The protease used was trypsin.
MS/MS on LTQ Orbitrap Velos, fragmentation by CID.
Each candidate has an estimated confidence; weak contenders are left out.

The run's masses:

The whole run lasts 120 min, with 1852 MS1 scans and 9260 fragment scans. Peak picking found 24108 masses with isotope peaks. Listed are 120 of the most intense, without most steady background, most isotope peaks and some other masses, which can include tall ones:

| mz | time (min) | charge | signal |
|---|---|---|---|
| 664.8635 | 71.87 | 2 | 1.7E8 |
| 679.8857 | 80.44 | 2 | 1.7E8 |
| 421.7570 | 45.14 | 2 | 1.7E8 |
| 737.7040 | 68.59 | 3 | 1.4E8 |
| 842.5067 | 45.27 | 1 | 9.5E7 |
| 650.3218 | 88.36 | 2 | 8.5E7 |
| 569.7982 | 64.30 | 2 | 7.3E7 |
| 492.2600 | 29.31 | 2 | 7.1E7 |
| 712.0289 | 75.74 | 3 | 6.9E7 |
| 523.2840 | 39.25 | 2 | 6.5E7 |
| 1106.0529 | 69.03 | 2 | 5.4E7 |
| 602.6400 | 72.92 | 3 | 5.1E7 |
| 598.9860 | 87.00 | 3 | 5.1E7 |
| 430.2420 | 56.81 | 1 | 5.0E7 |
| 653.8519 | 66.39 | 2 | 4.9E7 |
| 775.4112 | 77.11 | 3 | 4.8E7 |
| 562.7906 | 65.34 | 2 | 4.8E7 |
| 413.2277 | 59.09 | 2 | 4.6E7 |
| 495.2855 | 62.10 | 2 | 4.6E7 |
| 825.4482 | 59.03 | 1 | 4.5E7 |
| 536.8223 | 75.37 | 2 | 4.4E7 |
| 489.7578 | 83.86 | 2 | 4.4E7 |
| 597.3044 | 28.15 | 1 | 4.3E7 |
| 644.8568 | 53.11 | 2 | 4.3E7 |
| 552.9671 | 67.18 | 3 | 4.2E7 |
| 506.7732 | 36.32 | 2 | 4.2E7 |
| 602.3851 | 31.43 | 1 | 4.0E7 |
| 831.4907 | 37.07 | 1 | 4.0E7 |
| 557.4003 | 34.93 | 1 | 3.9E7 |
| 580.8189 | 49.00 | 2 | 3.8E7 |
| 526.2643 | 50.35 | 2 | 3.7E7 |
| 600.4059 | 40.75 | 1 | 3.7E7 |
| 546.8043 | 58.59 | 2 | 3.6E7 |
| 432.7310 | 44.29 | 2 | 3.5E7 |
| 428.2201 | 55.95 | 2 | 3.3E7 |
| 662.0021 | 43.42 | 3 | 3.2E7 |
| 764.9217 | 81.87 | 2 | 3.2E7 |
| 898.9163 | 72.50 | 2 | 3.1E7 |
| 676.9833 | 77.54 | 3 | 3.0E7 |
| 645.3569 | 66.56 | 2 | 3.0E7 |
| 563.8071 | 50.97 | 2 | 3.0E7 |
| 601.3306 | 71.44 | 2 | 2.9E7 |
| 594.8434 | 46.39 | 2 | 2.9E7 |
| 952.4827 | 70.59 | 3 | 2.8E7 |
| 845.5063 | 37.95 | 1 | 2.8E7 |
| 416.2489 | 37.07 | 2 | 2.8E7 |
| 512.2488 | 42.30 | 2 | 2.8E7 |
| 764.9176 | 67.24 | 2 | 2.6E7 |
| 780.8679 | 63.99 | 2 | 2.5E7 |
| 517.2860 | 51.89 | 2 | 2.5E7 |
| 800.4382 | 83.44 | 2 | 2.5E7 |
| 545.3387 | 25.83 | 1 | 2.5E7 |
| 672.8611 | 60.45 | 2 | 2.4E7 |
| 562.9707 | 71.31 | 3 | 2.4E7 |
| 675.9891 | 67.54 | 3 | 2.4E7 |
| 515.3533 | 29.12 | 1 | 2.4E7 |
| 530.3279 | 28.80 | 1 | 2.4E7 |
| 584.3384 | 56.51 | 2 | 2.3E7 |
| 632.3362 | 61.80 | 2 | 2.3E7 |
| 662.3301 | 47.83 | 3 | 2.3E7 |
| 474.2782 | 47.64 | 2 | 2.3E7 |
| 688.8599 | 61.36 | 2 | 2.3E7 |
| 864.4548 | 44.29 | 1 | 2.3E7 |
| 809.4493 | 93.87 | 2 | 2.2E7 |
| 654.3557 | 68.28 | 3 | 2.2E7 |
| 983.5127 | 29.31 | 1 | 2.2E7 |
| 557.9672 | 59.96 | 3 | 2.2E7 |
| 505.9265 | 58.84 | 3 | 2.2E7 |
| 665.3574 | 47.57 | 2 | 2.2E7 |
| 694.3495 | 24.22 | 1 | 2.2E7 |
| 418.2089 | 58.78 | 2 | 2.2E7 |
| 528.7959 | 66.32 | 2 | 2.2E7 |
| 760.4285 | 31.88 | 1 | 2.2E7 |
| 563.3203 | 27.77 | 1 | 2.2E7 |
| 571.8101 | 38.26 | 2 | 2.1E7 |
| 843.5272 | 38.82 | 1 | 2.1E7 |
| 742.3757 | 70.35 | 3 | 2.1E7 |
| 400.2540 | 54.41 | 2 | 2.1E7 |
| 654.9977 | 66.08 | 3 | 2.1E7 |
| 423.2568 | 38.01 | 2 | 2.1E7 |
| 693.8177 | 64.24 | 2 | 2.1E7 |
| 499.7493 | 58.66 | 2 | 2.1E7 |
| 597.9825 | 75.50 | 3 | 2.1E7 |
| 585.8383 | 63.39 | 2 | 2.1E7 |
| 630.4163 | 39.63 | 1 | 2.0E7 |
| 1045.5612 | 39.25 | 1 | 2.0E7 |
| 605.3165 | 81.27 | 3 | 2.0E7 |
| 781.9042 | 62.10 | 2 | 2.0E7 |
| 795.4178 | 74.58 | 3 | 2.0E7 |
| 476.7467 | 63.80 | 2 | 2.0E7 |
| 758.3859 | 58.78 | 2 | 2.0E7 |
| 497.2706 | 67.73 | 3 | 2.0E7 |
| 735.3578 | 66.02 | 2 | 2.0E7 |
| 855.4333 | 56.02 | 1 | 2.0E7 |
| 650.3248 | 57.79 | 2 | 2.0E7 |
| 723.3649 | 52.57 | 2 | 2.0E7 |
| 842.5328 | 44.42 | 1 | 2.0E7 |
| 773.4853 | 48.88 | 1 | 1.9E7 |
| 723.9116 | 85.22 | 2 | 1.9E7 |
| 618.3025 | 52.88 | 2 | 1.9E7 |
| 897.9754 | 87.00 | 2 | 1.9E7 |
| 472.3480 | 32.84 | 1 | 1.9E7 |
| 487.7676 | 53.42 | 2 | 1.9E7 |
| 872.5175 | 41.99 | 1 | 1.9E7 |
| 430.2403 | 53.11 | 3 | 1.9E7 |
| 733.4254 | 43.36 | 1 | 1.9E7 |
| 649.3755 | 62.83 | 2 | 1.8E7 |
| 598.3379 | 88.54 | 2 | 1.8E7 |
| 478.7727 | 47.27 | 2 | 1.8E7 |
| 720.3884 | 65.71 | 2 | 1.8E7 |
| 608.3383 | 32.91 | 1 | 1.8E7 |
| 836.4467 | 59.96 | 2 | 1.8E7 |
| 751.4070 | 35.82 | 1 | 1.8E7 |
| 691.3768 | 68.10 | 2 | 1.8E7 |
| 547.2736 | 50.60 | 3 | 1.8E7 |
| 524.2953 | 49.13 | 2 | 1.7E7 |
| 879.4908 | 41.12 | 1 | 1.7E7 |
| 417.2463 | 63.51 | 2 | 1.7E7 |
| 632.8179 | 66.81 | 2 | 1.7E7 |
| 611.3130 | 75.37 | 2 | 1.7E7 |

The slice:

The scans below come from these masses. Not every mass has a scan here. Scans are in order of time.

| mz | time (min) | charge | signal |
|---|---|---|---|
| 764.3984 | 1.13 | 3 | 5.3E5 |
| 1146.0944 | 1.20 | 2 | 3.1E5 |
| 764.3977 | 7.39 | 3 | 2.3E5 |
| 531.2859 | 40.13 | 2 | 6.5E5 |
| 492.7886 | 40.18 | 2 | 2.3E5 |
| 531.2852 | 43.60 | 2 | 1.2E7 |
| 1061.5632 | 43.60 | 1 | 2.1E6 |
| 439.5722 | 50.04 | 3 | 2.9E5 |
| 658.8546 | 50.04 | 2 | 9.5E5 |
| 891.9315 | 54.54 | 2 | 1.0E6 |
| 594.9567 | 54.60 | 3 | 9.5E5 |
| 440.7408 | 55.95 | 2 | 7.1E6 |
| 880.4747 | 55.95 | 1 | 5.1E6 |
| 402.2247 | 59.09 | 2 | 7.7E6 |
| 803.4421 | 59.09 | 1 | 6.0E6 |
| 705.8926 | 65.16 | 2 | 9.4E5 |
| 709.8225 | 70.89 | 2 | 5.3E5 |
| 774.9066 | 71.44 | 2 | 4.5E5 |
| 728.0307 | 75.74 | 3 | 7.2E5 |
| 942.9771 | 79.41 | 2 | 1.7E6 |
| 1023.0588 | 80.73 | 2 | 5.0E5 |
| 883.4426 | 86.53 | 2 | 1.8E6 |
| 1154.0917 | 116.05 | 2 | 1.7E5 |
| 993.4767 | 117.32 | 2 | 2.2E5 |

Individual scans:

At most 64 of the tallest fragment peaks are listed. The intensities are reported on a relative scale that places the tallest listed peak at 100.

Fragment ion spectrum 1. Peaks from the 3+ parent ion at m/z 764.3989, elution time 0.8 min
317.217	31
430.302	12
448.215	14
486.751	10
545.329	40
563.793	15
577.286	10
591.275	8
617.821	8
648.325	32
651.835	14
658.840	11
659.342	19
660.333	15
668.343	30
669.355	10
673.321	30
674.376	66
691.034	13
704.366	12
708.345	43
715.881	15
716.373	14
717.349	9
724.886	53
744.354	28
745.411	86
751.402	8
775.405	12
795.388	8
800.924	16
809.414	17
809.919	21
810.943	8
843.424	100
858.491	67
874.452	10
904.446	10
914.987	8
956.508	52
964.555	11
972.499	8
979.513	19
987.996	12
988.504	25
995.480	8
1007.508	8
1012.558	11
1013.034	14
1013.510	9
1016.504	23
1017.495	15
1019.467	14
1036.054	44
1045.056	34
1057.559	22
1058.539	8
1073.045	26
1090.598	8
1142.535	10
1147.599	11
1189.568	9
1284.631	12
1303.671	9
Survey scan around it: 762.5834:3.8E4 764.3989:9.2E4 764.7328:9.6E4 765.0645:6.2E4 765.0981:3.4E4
Ranked matches:
- AMLEDIAVLTSGTMIAEDLGLK	0.99
Explained peaks:
317.22  y(3)
430.30  y(4)
486.75  y(9)-NH3^2
545.33  y(5)
617.82  y(12)^2
659.34  y(13)-H2O^2
668.34  y(13)^2
673.32  b(6)
674.38  y(6)
715.88  y(14)-H2O^2
716.37  y(14)-NH3^2
724.89  y(14)^2
744.35  b(7)
745.41  y(7)
800.92  y(16)-H2O^2
843.42  b(8)
858.49  y(8)
914.99  y(18)-H2O^2
956.51  b(9)
972.50  y(9)-NH3
979.51  y(19)-H2O^2
988.50  y(19)^2
1036.05  y(20)-H2O^2
1045.06  y(20)^2
1057.56  b(10)
1147.60  y(11)

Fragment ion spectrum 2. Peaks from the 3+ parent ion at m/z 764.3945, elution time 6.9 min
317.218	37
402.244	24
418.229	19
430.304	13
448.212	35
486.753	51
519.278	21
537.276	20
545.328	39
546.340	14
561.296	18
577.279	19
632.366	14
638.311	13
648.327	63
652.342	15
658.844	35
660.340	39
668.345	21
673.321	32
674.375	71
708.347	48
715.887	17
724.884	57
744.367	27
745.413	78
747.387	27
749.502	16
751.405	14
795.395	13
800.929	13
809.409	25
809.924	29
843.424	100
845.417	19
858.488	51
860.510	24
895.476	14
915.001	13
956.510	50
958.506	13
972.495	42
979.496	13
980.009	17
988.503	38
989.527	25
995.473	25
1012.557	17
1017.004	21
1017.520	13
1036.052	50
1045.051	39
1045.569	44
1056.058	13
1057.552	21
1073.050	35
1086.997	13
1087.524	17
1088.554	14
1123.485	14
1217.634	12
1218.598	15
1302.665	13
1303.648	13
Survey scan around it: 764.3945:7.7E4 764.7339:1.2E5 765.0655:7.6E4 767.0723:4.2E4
Same precursor as scan 1, but 6 min later. The peaks in common include scan 1's y(5), y(6), y(7), y(8), y(13)^2, y(14)^2, y(19)^2 and y(20)^2.
Ranked matches:
- AMLEDIAVLTSGTMIAEDLGLK	0.90
Explained peaks:
317.22  y(3)
430.30  y(4)
486.75  y(9)-NH3^2
537.28  y(10)-NH3^2
545.33  y(5)
668.35  y(13)^2
673.32  b(6)
674.38  y(6)
715.89  y(14)-H2O^2
724.88  y(14)^2
744.37  b(7)
745.41  y(7)
800.93  y(16)-H2O^2
809.92  y(16)^2
843.42  b(8)
858.49  y(8)
915.00  y(18)-H2O^2
956.51  b(9)
972.50  y(9)-NH3
979.50  y(19)-H2O^2
980.01  y(19)-NH3^2
988.50  y(19)^2
989.53  y(9)
1036.05  y(20)-H2O^2
1045.05  y(20)^2
1057.55  b(10)
1302.67  b(13)

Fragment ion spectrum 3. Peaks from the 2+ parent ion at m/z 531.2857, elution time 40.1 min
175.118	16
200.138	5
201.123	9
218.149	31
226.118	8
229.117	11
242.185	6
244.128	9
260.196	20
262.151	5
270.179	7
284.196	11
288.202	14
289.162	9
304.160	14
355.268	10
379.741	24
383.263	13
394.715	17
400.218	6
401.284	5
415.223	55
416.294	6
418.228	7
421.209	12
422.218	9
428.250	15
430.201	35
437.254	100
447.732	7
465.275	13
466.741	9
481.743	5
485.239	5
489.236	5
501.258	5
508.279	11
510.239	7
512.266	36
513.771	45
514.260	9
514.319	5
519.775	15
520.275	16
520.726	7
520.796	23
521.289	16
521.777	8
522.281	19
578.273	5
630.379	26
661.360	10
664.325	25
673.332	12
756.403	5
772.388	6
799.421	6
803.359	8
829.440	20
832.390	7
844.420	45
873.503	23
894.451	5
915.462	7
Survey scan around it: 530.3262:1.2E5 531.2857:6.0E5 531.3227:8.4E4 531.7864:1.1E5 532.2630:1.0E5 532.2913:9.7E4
Ranked matches:
- GMN[+0.9840]KVLAEAK	0.99
Explained peaks:
200.14  y(2)-H2O
201.12  y(2)-NH3
218.15  y(2)
284.20  internal VLA
379.74  y(7)^2
400.22  y(4)-H2O
418.23  y(4)
428.25  y(8)-H2O^2
437.25  y(8)^2
522.28  parent-H2O^2
630.38  y(6)
844.42  b(8)
873.50  y(8)
915.46  b(9)

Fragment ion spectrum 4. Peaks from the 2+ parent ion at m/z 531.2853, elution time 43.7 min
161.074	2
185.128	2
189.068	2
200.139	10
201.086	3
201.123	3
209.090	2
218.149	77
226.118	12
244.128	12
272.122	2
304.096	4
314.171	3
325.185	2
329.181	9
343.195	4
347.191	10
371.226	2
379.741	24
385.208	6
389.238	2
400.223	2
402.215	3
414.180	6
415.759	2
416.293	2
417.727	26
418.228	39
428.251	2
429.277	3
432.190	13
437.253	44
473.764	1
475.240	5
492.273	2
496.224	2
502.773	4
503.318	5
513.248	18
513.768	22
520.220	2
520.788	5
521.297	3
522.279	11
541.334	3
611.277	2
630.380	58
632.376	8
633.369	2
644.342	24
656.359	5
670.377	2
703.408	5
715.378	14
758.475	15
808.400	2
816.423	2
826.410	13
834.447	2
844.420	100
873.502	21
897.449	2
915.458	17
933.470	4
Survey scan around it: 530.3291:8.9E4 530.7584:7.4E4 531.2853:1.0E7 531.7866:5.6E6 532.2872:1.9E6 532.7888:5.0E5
Same precursor as scan 3, but 4 min later. The peaks in common include that scan's b(8), b(9), y(2), y(4), y(6), y(7)^2, y(8) and y(8)^2.
Ranked matches:
- GMN[+0.9840]KVLAEAK	0.99
Explained peaks:
161.07  a(2)
185.13  internal LA
189.07  b(2)
200.14  y(2)-H2O
201.09  internal AE
201.12  y(2)-NH3
218.15  y(2)
244.13  internal N[+0.9840]K
272.12  internal AEA
304.10  b(3)
314.17  internal LAE
329.18  y(3)-H2O
343.20  internal N[+0.9840]KV
347.19  y(3)
371.23  y(7)-NH3^2
379.74  y(7)^2
385.21  internal LAEA
414.18  b(4)-H2O
418.23  y(4)
428.25  y(8)-H2O^2
432.19  b(4)
437.25  y(8)^2
502.77  y(9)^2
513.25  b(5)-H2O
522.28  parent-H2O^2
630.38  y(6)
644.34  b(6)
715.38  b(7)
758.48  y(7)
816.42  a(8)
826.41  b(8)-H2O
844.42  b(8)
873.50  y(8)
897.45  b(9)-H2O
915.46  b(9)

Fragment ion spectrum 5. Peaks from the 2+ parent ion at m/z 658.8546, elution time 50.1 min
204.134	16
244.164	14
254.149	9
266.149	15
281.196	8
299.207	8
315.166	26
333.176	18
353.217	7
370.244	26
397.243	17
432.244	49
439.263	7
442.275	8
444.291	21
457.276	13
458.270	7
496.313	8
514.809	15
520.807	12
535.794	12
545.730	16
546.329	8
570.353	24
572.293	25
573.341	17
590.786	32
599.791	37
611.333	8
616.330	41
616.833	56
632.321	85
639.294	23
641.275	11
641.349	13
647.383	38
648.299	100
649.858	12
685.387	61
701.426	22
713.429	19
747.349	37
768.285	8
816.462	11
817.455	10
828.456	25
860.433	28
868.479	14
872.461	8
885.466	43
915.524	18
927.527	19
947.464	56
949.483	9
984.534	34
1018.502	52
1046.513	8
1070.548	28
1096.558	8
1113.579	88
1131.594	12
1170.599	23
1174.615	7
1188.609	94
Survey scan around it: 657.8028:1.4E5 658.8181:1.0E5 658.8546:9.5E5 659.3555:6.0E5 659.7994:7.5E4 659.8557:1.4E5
Ranked matches:
- KGIASLDAEVEGK	0.99
Explained peaks:
204.13  y(2)
281.20  b(3)-H2O
299.21  b(3)
315.17  y(3)-H2O
333.18  y(3)
353.22  b(4)-NH3
370.24  b(4)
432.24  y(4)
439.26  b(5)-H2O
457.28  b(5)
632.32  y(6)
685.39  b(7)
747.35  y(7)
860.43  y(8)
885.47  b(9)
947.46  y(9)
984.53  b(10)
1018.50  y(10)
1096.56  b(11)-NH3
1113.58  b(11)
1131.59  y(11)
1170.60  b(12)
1188.61  y(12)

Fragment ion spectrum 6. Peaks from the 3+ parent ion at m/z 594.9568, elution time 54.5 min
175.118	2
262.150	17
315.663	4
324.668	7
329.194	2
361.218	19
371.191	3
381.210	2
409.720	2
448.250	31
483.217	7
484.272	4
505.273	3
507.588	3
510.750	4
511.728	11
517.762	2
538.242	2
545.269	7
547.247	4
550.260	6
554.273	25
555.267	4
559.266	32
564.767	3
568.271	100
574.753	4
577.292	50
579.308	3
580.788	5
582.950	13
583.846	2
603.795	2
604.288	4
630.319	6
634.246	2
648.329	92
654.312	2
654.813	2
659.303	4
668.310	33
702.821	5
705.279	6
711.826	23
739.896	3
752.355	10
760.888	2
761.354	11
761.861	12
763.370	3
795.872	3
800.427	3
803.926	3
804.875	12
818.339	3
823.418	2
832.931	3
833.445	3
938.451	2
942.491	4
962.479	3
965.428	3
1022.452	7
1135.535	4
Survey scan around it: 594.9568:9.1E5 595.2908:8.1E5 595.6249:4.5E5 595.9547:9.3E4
Ranked matches:
- GLGHPDSVSDGIAESVSR	0.99
Explained peaks:
175.12  y(1)
262.15  y(2)
315.66  y(6)-H2O^2
324.67  y(6)^2
361.22  y(3)
371.19  internal GIAE
381.21  y(7)^2
409.72  y(8)^2
448.25  y(4)
483.22  b(10)^2
510.75  y(10)^2
511.73  b(11)^2
568.27  b(12)^2
577.29  y(5)
630.32  y(6)-H2O
648.33  y(6)
659.30  b(14)-H2O^2
668.31  b(14)^2
702.82  b(15)-H2O^2
711.83  b(15)^2
752.36  b(16)-H2O^2
761.35  b(16)^2
761.86  b(16)^2 M+1
763.37  b(8)
795.87  b(17)-H2O^2
800.43  y(8)-H2O
804.88  b(17)^2
965.43  b(10)
1022.45  b(11)
1135.54  b(12)

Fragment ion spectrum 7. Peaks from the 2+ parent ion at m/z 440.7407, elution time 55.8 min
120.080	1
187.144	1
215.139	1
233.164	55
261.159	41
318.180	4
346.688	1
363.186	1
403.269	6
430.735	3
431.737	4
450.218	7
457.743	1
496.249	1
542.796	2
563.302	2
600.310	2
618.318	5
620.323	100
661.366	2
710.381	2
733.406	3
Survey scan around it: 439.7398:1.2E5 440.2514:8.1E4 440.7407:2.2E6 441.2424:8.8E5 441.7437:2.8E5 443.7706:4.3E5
Ranked matches:
- FLGLSSEK	0.90
Explained peaks:
120.08  F immonium
233.16  a(2)
261.16  b(2)
318.18  b(3)
363.19  y(3)
431.74  parent-H2O^2
450.22  y(4)
563.30  y(5)
620.32  y(6)
733.41  y(7)

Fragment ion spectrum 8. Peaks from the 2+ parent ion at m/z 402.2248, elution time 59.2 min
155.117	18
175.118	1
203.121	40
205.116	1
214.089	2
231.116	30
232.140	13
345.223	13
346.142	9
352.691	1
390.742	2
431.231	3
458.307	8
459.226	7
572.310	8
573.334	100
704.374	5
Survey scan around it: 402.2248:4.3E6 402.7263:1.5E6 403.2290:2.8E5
Ranked matches:
- VMDLLGR	0.99
Explained peaks:
175.12  y(1)
203.12  a(2)
231.12  b(2)
232.14  y(2)
345.22  y(3)
346.14  b(3)
352.69  y(6)^2
431.23  a(4)
458.31  y(4)
459.23  b(4)
572.31  b(5)
573.33  y(5)
704.37  y(6)

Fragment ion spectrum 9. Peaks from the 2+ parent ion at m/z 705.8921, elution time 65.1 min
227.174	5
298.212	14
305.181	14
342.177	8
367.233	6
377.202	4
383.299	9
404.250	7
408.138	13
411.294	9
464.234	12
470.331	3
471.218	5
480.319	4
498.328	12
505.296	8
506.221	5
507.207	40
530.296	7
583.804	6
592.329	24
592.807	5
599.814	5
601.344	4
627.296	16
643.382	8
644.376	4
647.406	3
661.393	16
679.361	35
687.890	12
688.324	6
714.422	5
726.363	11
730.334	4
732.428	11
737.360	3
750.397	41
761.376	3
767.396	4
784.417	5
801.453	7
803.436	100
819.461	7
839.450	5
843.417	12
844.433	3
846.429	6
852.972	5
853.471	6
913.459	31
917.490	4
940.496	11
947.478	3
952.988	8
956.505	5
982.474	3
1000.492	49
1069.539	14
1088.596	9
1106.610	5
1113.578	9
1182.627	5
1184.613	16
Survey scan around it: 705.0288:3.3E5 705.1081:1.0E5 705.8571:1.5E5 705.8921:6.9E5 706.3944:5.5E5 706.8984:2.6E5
Ranked matches:
- LLALSYASSTVSAK	0.99
Explained peaks:
227.17  b(2)
298.21  b(3)
305.18  y(3)
383.30  a(4)
404.25  y(4)
411.29  b(4)
470.33  a(5)
480.32  b(5)-H2O
498.33  b(5)
505.30  y(5)
583.80  y(12)-H2O^2
592.33  y(6)
592.81  y(12)^2
643.38  b(6)-H2O
661.39  b(6)
679.36  y(7)
714.42  b(7)-H2O
732.43  b(7)
750.40  y(8)
801.45  b(8)-H2O
819.46  b(8)
913.46  y(9)
982.47  y(10)-H2O
1000.49  y(10)
1088.60  b(11)-H2O
1106.61  b(11)
1113.58  y(11)
1184.61  y(12)

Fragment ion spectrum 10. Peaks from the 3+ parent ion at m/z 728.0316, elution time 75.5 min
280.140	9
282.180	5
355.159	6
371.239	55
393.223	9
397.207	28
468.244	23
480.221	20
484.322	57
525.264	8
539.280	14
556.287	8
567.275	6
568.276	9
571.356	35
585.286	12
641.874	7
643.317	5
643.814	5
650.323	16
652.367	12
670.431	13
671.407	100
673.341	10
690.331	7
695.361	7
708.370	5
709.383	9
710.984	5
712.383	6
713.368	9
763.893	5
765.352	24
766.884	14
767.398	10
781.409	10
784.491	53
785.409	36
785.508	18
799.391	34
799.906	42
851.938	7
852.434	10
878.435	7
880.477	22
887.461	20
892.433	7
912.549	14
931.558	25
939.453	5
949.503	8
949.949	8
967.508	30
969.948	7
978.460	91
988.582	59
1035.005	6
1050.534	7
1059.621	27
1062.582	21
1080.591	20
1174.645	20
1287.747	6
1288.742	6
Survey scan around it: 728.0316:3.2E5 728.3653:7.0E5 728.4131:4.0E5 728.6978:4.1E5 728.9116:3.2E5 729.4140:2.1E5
Ranked matches:
- ILGN[+0.9840]GEPSKPYFIDGISMSR	0.98
Explained peaks:
480.22  y(4)
567.28  b(6)-H2O
585.29  b(6)
643.32  y(11)^2
643.81  b(12)-H2O^2
650.32  y(6)
765.35  y(7)
766.88  b(14)^2
799.39  y(14)^2
851.94  b(16)^2
852.43  b(16)^2 M+1
878.44  y(8)
892.43  y(16)^2
949.95  y(17)^2
969.95  y(18)-NH3^2
978.46  y(18)^2
1035.01  y(19)^2

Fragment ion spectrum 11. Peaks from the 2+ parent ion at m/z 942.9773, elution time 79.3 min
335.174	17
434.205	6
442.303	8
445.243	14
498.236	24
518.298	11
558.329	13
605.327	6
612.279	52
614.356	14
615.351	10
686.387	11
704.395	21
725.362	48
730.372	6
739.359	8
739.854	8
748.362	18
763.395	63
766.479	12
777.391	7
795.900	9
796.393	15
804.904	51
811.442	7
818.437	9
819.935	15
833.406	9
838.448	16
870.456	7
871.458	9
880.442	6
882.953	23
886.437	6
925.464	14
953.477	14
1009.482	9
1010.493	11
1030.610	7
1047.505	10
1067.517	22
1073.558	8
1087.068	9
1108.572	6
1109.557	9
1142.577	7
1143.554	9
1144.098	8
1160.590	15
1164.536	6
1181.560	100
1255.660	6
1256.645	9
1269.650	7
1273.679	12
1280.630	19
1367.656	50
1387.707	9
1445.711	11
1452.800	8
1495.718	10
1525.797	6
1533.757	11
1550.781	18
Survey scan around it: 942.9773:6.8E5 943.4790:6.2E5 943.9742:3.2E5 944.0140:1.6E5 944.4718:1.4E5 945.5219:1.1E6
Ranked matches:
- IYLQSVNNDILNYGMK	0.99
Explained peaks:
335.17  y(3)
498.24  y(4)
518.30  b(4)
605.33  b(5)
612.28  y(5)
686.39  b(6)-H2O
704.40  b(6)
725.36  y(6)
739.36  y(13)-H2O^2
739.85  y(13)-NH3^2
748.36  y(13)^2
795.90  y(14)-H2O^2
796.39  y(14)-NH3^2
804.90  y(14)^2
818.44  b(7)
838.45  y(7)
886.44  y(15)^2
953.48  y(8)
1047.51  b(9)
1067.52  y(9)
1142.58  b(10)-H2O
1160.59  b(10)
1164.54  y(10)-NH3
1181.56  y(10)
1255.66  b(11)-H2O
1256.65  b(11)-NH3
1273.68  b(11)
1280.63  y(11)
1367.66  y(12)
1387.71  b(12)
1495.72  y(13)
1533.76  b(13)-NH3
1550.78  b(13)

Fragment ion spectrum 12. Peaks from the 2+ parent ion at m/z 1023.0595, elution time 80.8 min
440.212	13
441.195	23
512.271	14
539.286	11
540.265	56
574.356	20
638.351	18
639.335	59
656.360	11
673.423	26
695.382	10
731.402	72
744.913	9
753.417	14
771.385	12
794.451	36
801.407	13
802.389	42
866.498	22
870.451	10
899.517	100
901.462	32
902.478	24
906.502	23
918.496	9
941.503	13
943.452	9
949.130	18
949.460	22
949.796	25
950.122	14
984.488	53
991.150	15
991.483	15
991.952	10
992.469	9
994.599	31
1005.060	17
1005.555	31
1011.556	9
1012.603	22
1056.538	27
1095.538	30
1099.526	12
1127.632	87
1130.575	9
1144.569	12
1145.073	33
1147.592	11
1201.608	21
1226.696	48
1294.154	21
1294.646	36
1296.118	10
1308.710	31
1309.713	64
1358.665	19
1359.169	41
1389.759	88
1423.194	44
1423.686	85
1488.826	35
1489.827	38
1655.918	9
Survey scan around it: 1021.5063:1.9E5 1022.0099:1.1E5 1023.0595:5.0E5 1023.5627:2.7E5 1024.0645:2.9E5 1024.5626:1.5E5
Ranked matches:
- QLTDVVYVDLPEVGKEIK	0.99
Explained peaks:
440.21  b(4)-H2O
441.20  b(4)-NH3
539.29  b(5)-H2O
540.27  b(5)-NH3
574.36  y(5)
638.35  b(6)-H2O
639.34  b(6)-NH3
656.36  b(6)
673.42  y(6)
695.38  y(12)^2
744.91  y(13)^2
794.45  y(14)^2
801.41  b(7)-H2O
802.39  b(7)-NH3
899.52  y(8)
901.46  b(8)-NH3
902.48  y(16)^2
918.50  b(8)
941.50  b(17)-NH3^2
994.60  y(9)-H2O
1012.60  y(9)
1127.63  y(10)
1226.70  y(11)
1389.76  y(12)
1488.83  y(13)
1489.83  y(13) M+1

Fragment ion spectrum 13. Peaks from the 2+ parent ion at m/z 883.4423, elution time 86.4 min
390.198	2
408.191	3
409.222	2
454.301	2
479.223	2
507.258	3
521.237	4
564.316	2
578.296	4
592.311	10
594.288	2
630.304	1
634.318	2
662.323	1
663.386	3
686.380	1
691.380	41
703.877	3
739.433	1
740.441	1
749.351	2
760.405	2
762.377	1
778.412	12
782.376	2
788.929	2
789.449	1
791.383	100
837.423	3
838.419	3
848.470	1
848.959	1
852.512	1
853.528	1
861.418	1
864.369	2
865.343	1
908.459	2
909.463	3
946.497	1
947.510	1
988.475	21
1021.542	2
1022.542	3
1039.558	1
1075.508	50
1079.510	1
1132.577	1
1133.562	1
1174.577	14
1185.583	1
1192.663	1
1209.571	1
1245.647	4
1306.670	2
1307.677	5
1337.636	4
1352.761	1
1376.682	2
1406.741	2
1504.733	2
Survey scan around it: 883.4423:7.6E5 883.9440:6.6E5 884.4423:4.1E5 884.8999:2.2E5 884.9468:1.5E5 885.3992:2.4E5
Ranked matches:
- ALPFYVSPEQIMQDK	0.99
Explained peaks:
390.20  y(3)
408.19  internal PFY
507.26  internal PFYV
521.24  y(4)
564.32  a(5)
592.31  b(5)
594.29  internal PFYVS
634.32  y(5)
663.39  a(6)
691.38  b(6)
760.41  b(7)-H2O
762.38  y(6)
778.41  b(7)
782.38  y(13)-H2O^2
791.38  y(13)^2
988.48  y(8)
1075.51  y(9)
1174.58  y(10)
1245.65  b(11)
1337.64  y(11)
1376.68  b(12)
1504.73  b(13)

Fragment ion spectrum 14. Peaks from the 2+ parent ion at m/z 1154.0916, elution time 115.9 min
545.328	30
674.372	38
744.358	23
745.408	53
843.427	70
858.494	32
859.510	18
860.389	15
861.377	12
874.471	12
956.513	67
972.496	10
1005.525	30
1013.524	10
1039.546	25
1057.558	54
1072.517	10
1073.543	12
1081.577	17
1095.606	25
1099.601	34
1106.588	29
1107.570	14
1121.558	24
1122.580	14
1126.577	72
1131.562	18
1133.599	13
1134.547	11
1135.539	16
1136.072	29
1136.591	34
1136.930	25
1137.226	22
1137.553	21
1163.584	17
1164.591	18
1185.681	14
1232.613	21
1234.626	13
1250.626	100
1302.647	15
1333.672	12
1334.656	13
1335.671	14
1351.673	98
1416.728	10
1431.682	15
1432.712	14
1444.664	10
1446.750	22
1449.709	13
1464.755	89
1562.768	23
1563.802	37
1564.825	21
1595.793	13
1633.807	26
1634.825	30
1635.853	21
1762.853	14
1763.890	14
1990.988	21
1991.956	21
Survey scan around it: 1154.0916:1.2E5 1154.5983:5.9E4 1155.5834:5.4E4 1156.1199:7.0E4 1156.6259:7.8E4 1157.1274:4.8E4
Against scan 1, this peptide measures about 15.99 Da heavier. Recurring here: scan 1's b(7), b(8), b(9), b(10), y(5), y(6), y(7) and y(8). Moved by the same mass: that scan's y(11) to 1163.58.
Ranked matches:
- AMLEDIAVLTSGTM[+15.9949]IAEDLGLK	0.99
Explained peaks:
545.33  y(5)
674.37  y(6)
744.36  b(7)
745.41  y(7)
843.43  b(8)
858.49  y(8)
874.47  y(17)^2
956.51  b(9)
1005.53  y(9)
1039.55  b(10)-H2O
1057.56  b(10)
1099.60  y(11)-CH4SO
1106.59  y(10)
1126.58  b(11)-H2O
1163.58  y(11)
1164.59  y(11) M+1
1232.61  y(12)-H2O
1250.63  y(12)
1302.65  b(13)
1333.67  y(13)-H2O
1334.66  y(13)-NH3
1351.67  y(13)
1431.68  b(14)-H2O
1446.75  y(14)-H2O
1449.71  b(14)
1464.76  y(14)
1562.77  b(15)
1563.80  y(15)
1633.81  b(16)
1762.85  b(17)
1990.99  b(19)

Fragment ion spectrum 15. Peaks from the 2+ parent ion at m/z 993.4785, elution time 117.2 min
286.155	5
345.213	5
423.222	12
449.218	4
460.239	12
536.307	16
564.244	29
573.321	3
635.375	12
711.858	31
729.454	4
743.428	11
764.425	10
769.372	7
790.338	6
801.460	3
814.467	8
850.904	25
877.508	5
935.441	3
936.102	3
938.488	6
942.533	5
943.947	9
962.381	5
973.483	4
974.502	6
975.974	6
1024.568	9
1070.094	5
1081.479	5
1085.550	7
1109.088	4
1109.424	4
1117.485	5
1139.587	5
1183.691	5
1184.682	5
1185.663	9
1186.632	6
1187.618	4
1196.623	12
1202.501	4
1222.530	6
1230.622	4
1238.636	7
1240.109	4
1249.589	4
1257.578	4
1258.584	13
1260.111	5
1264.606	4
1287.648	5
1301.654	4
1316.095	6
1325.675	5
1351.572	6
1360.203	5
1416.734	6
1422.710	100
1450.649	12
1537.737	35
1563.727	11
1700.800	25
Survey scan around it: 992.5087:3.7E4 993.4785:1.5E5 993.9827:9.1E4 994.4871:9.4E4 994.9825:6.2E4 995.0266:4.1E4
Ranked matches:
- VWYDPEGDFLEVLFEK	0.99
Explained peaks:
286.16  b(2)
423.22  y(3)
449.22  b(3)
536.31  y(4)
564.24  b(4)
635.38  y(5)
711.86  y(12)^2
769.37  y(13)^2
790.34  b(6)
850.90  y(14)^2
877.51  y(7)
943.95  y(15)^2
962.38  b(8)
1024.57  y(8)
1139.59  y(9)
1196.62  y(10)
1222.53  b(10)
1351.57  b(11)
1422.71  y(12)
1450.65  b(12)
1537.74  y(13)
1563.73  b(13)
1700.80  y(14)

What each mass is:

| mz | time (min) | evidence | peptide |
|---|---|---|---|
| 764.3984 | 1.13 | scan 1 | AMLEDIAVLTSGTMIAEDLGLK |
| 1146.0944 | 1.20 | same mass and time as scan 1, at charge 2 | AMLEDIAVLTSGTMIAEDLGLK |
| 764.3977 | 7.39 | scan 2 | AMLEDIAVLTSGTMIAEDLGLK |
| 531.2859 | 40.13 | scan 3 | GMN[+0.9840]KVLAEAK |
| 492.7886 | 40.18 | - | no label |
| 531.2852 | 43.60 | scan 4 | GMN[+0.9840]KVLAEAK |
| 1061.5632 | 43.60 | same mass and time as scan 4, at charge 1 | GMN[+0.9840]KVLAEAK |
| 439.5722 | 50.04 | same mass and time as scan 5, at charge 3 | KGIASLDAEVEGK |
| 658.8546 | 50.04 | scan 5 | KGIASLDAEVEGK |
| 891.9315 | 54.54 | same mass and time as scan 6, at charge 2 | GLGHPDSVSDGIAESVSR |
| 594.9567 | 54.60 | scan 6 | GLGHPDSVSDGIAESVSR |
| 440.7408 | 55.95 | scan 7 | FLGLSSEK |
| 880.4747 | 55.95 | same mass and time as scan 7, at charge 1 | FLGLSSEK |
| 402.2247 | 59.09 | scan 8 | VMDLLGR |
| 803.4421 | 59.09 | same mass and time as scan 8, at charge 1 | VMDLLGR |
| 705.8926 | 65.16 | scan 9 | LLALSYASSTVSAK |
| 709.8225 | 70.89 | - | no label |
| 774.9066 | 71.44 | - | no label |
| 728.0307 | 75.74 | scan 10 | ILGN[+0.9840]GEPSKPYFIDGISMSR |
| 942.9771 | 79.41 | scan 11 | IYLQSVNNDILNYGMK |
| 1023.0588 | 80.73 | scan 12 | QLTDVVYVDLPEVGKEIK |
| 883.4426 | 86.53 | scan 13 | ALPFYVSPEQIMQDK |
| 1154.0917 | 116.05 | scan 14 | AMLEDIAVLTSGTM[+15.9949]IAEDLGLK |
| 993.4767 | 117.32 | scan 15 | VWYDPEGDFLEVLFEK |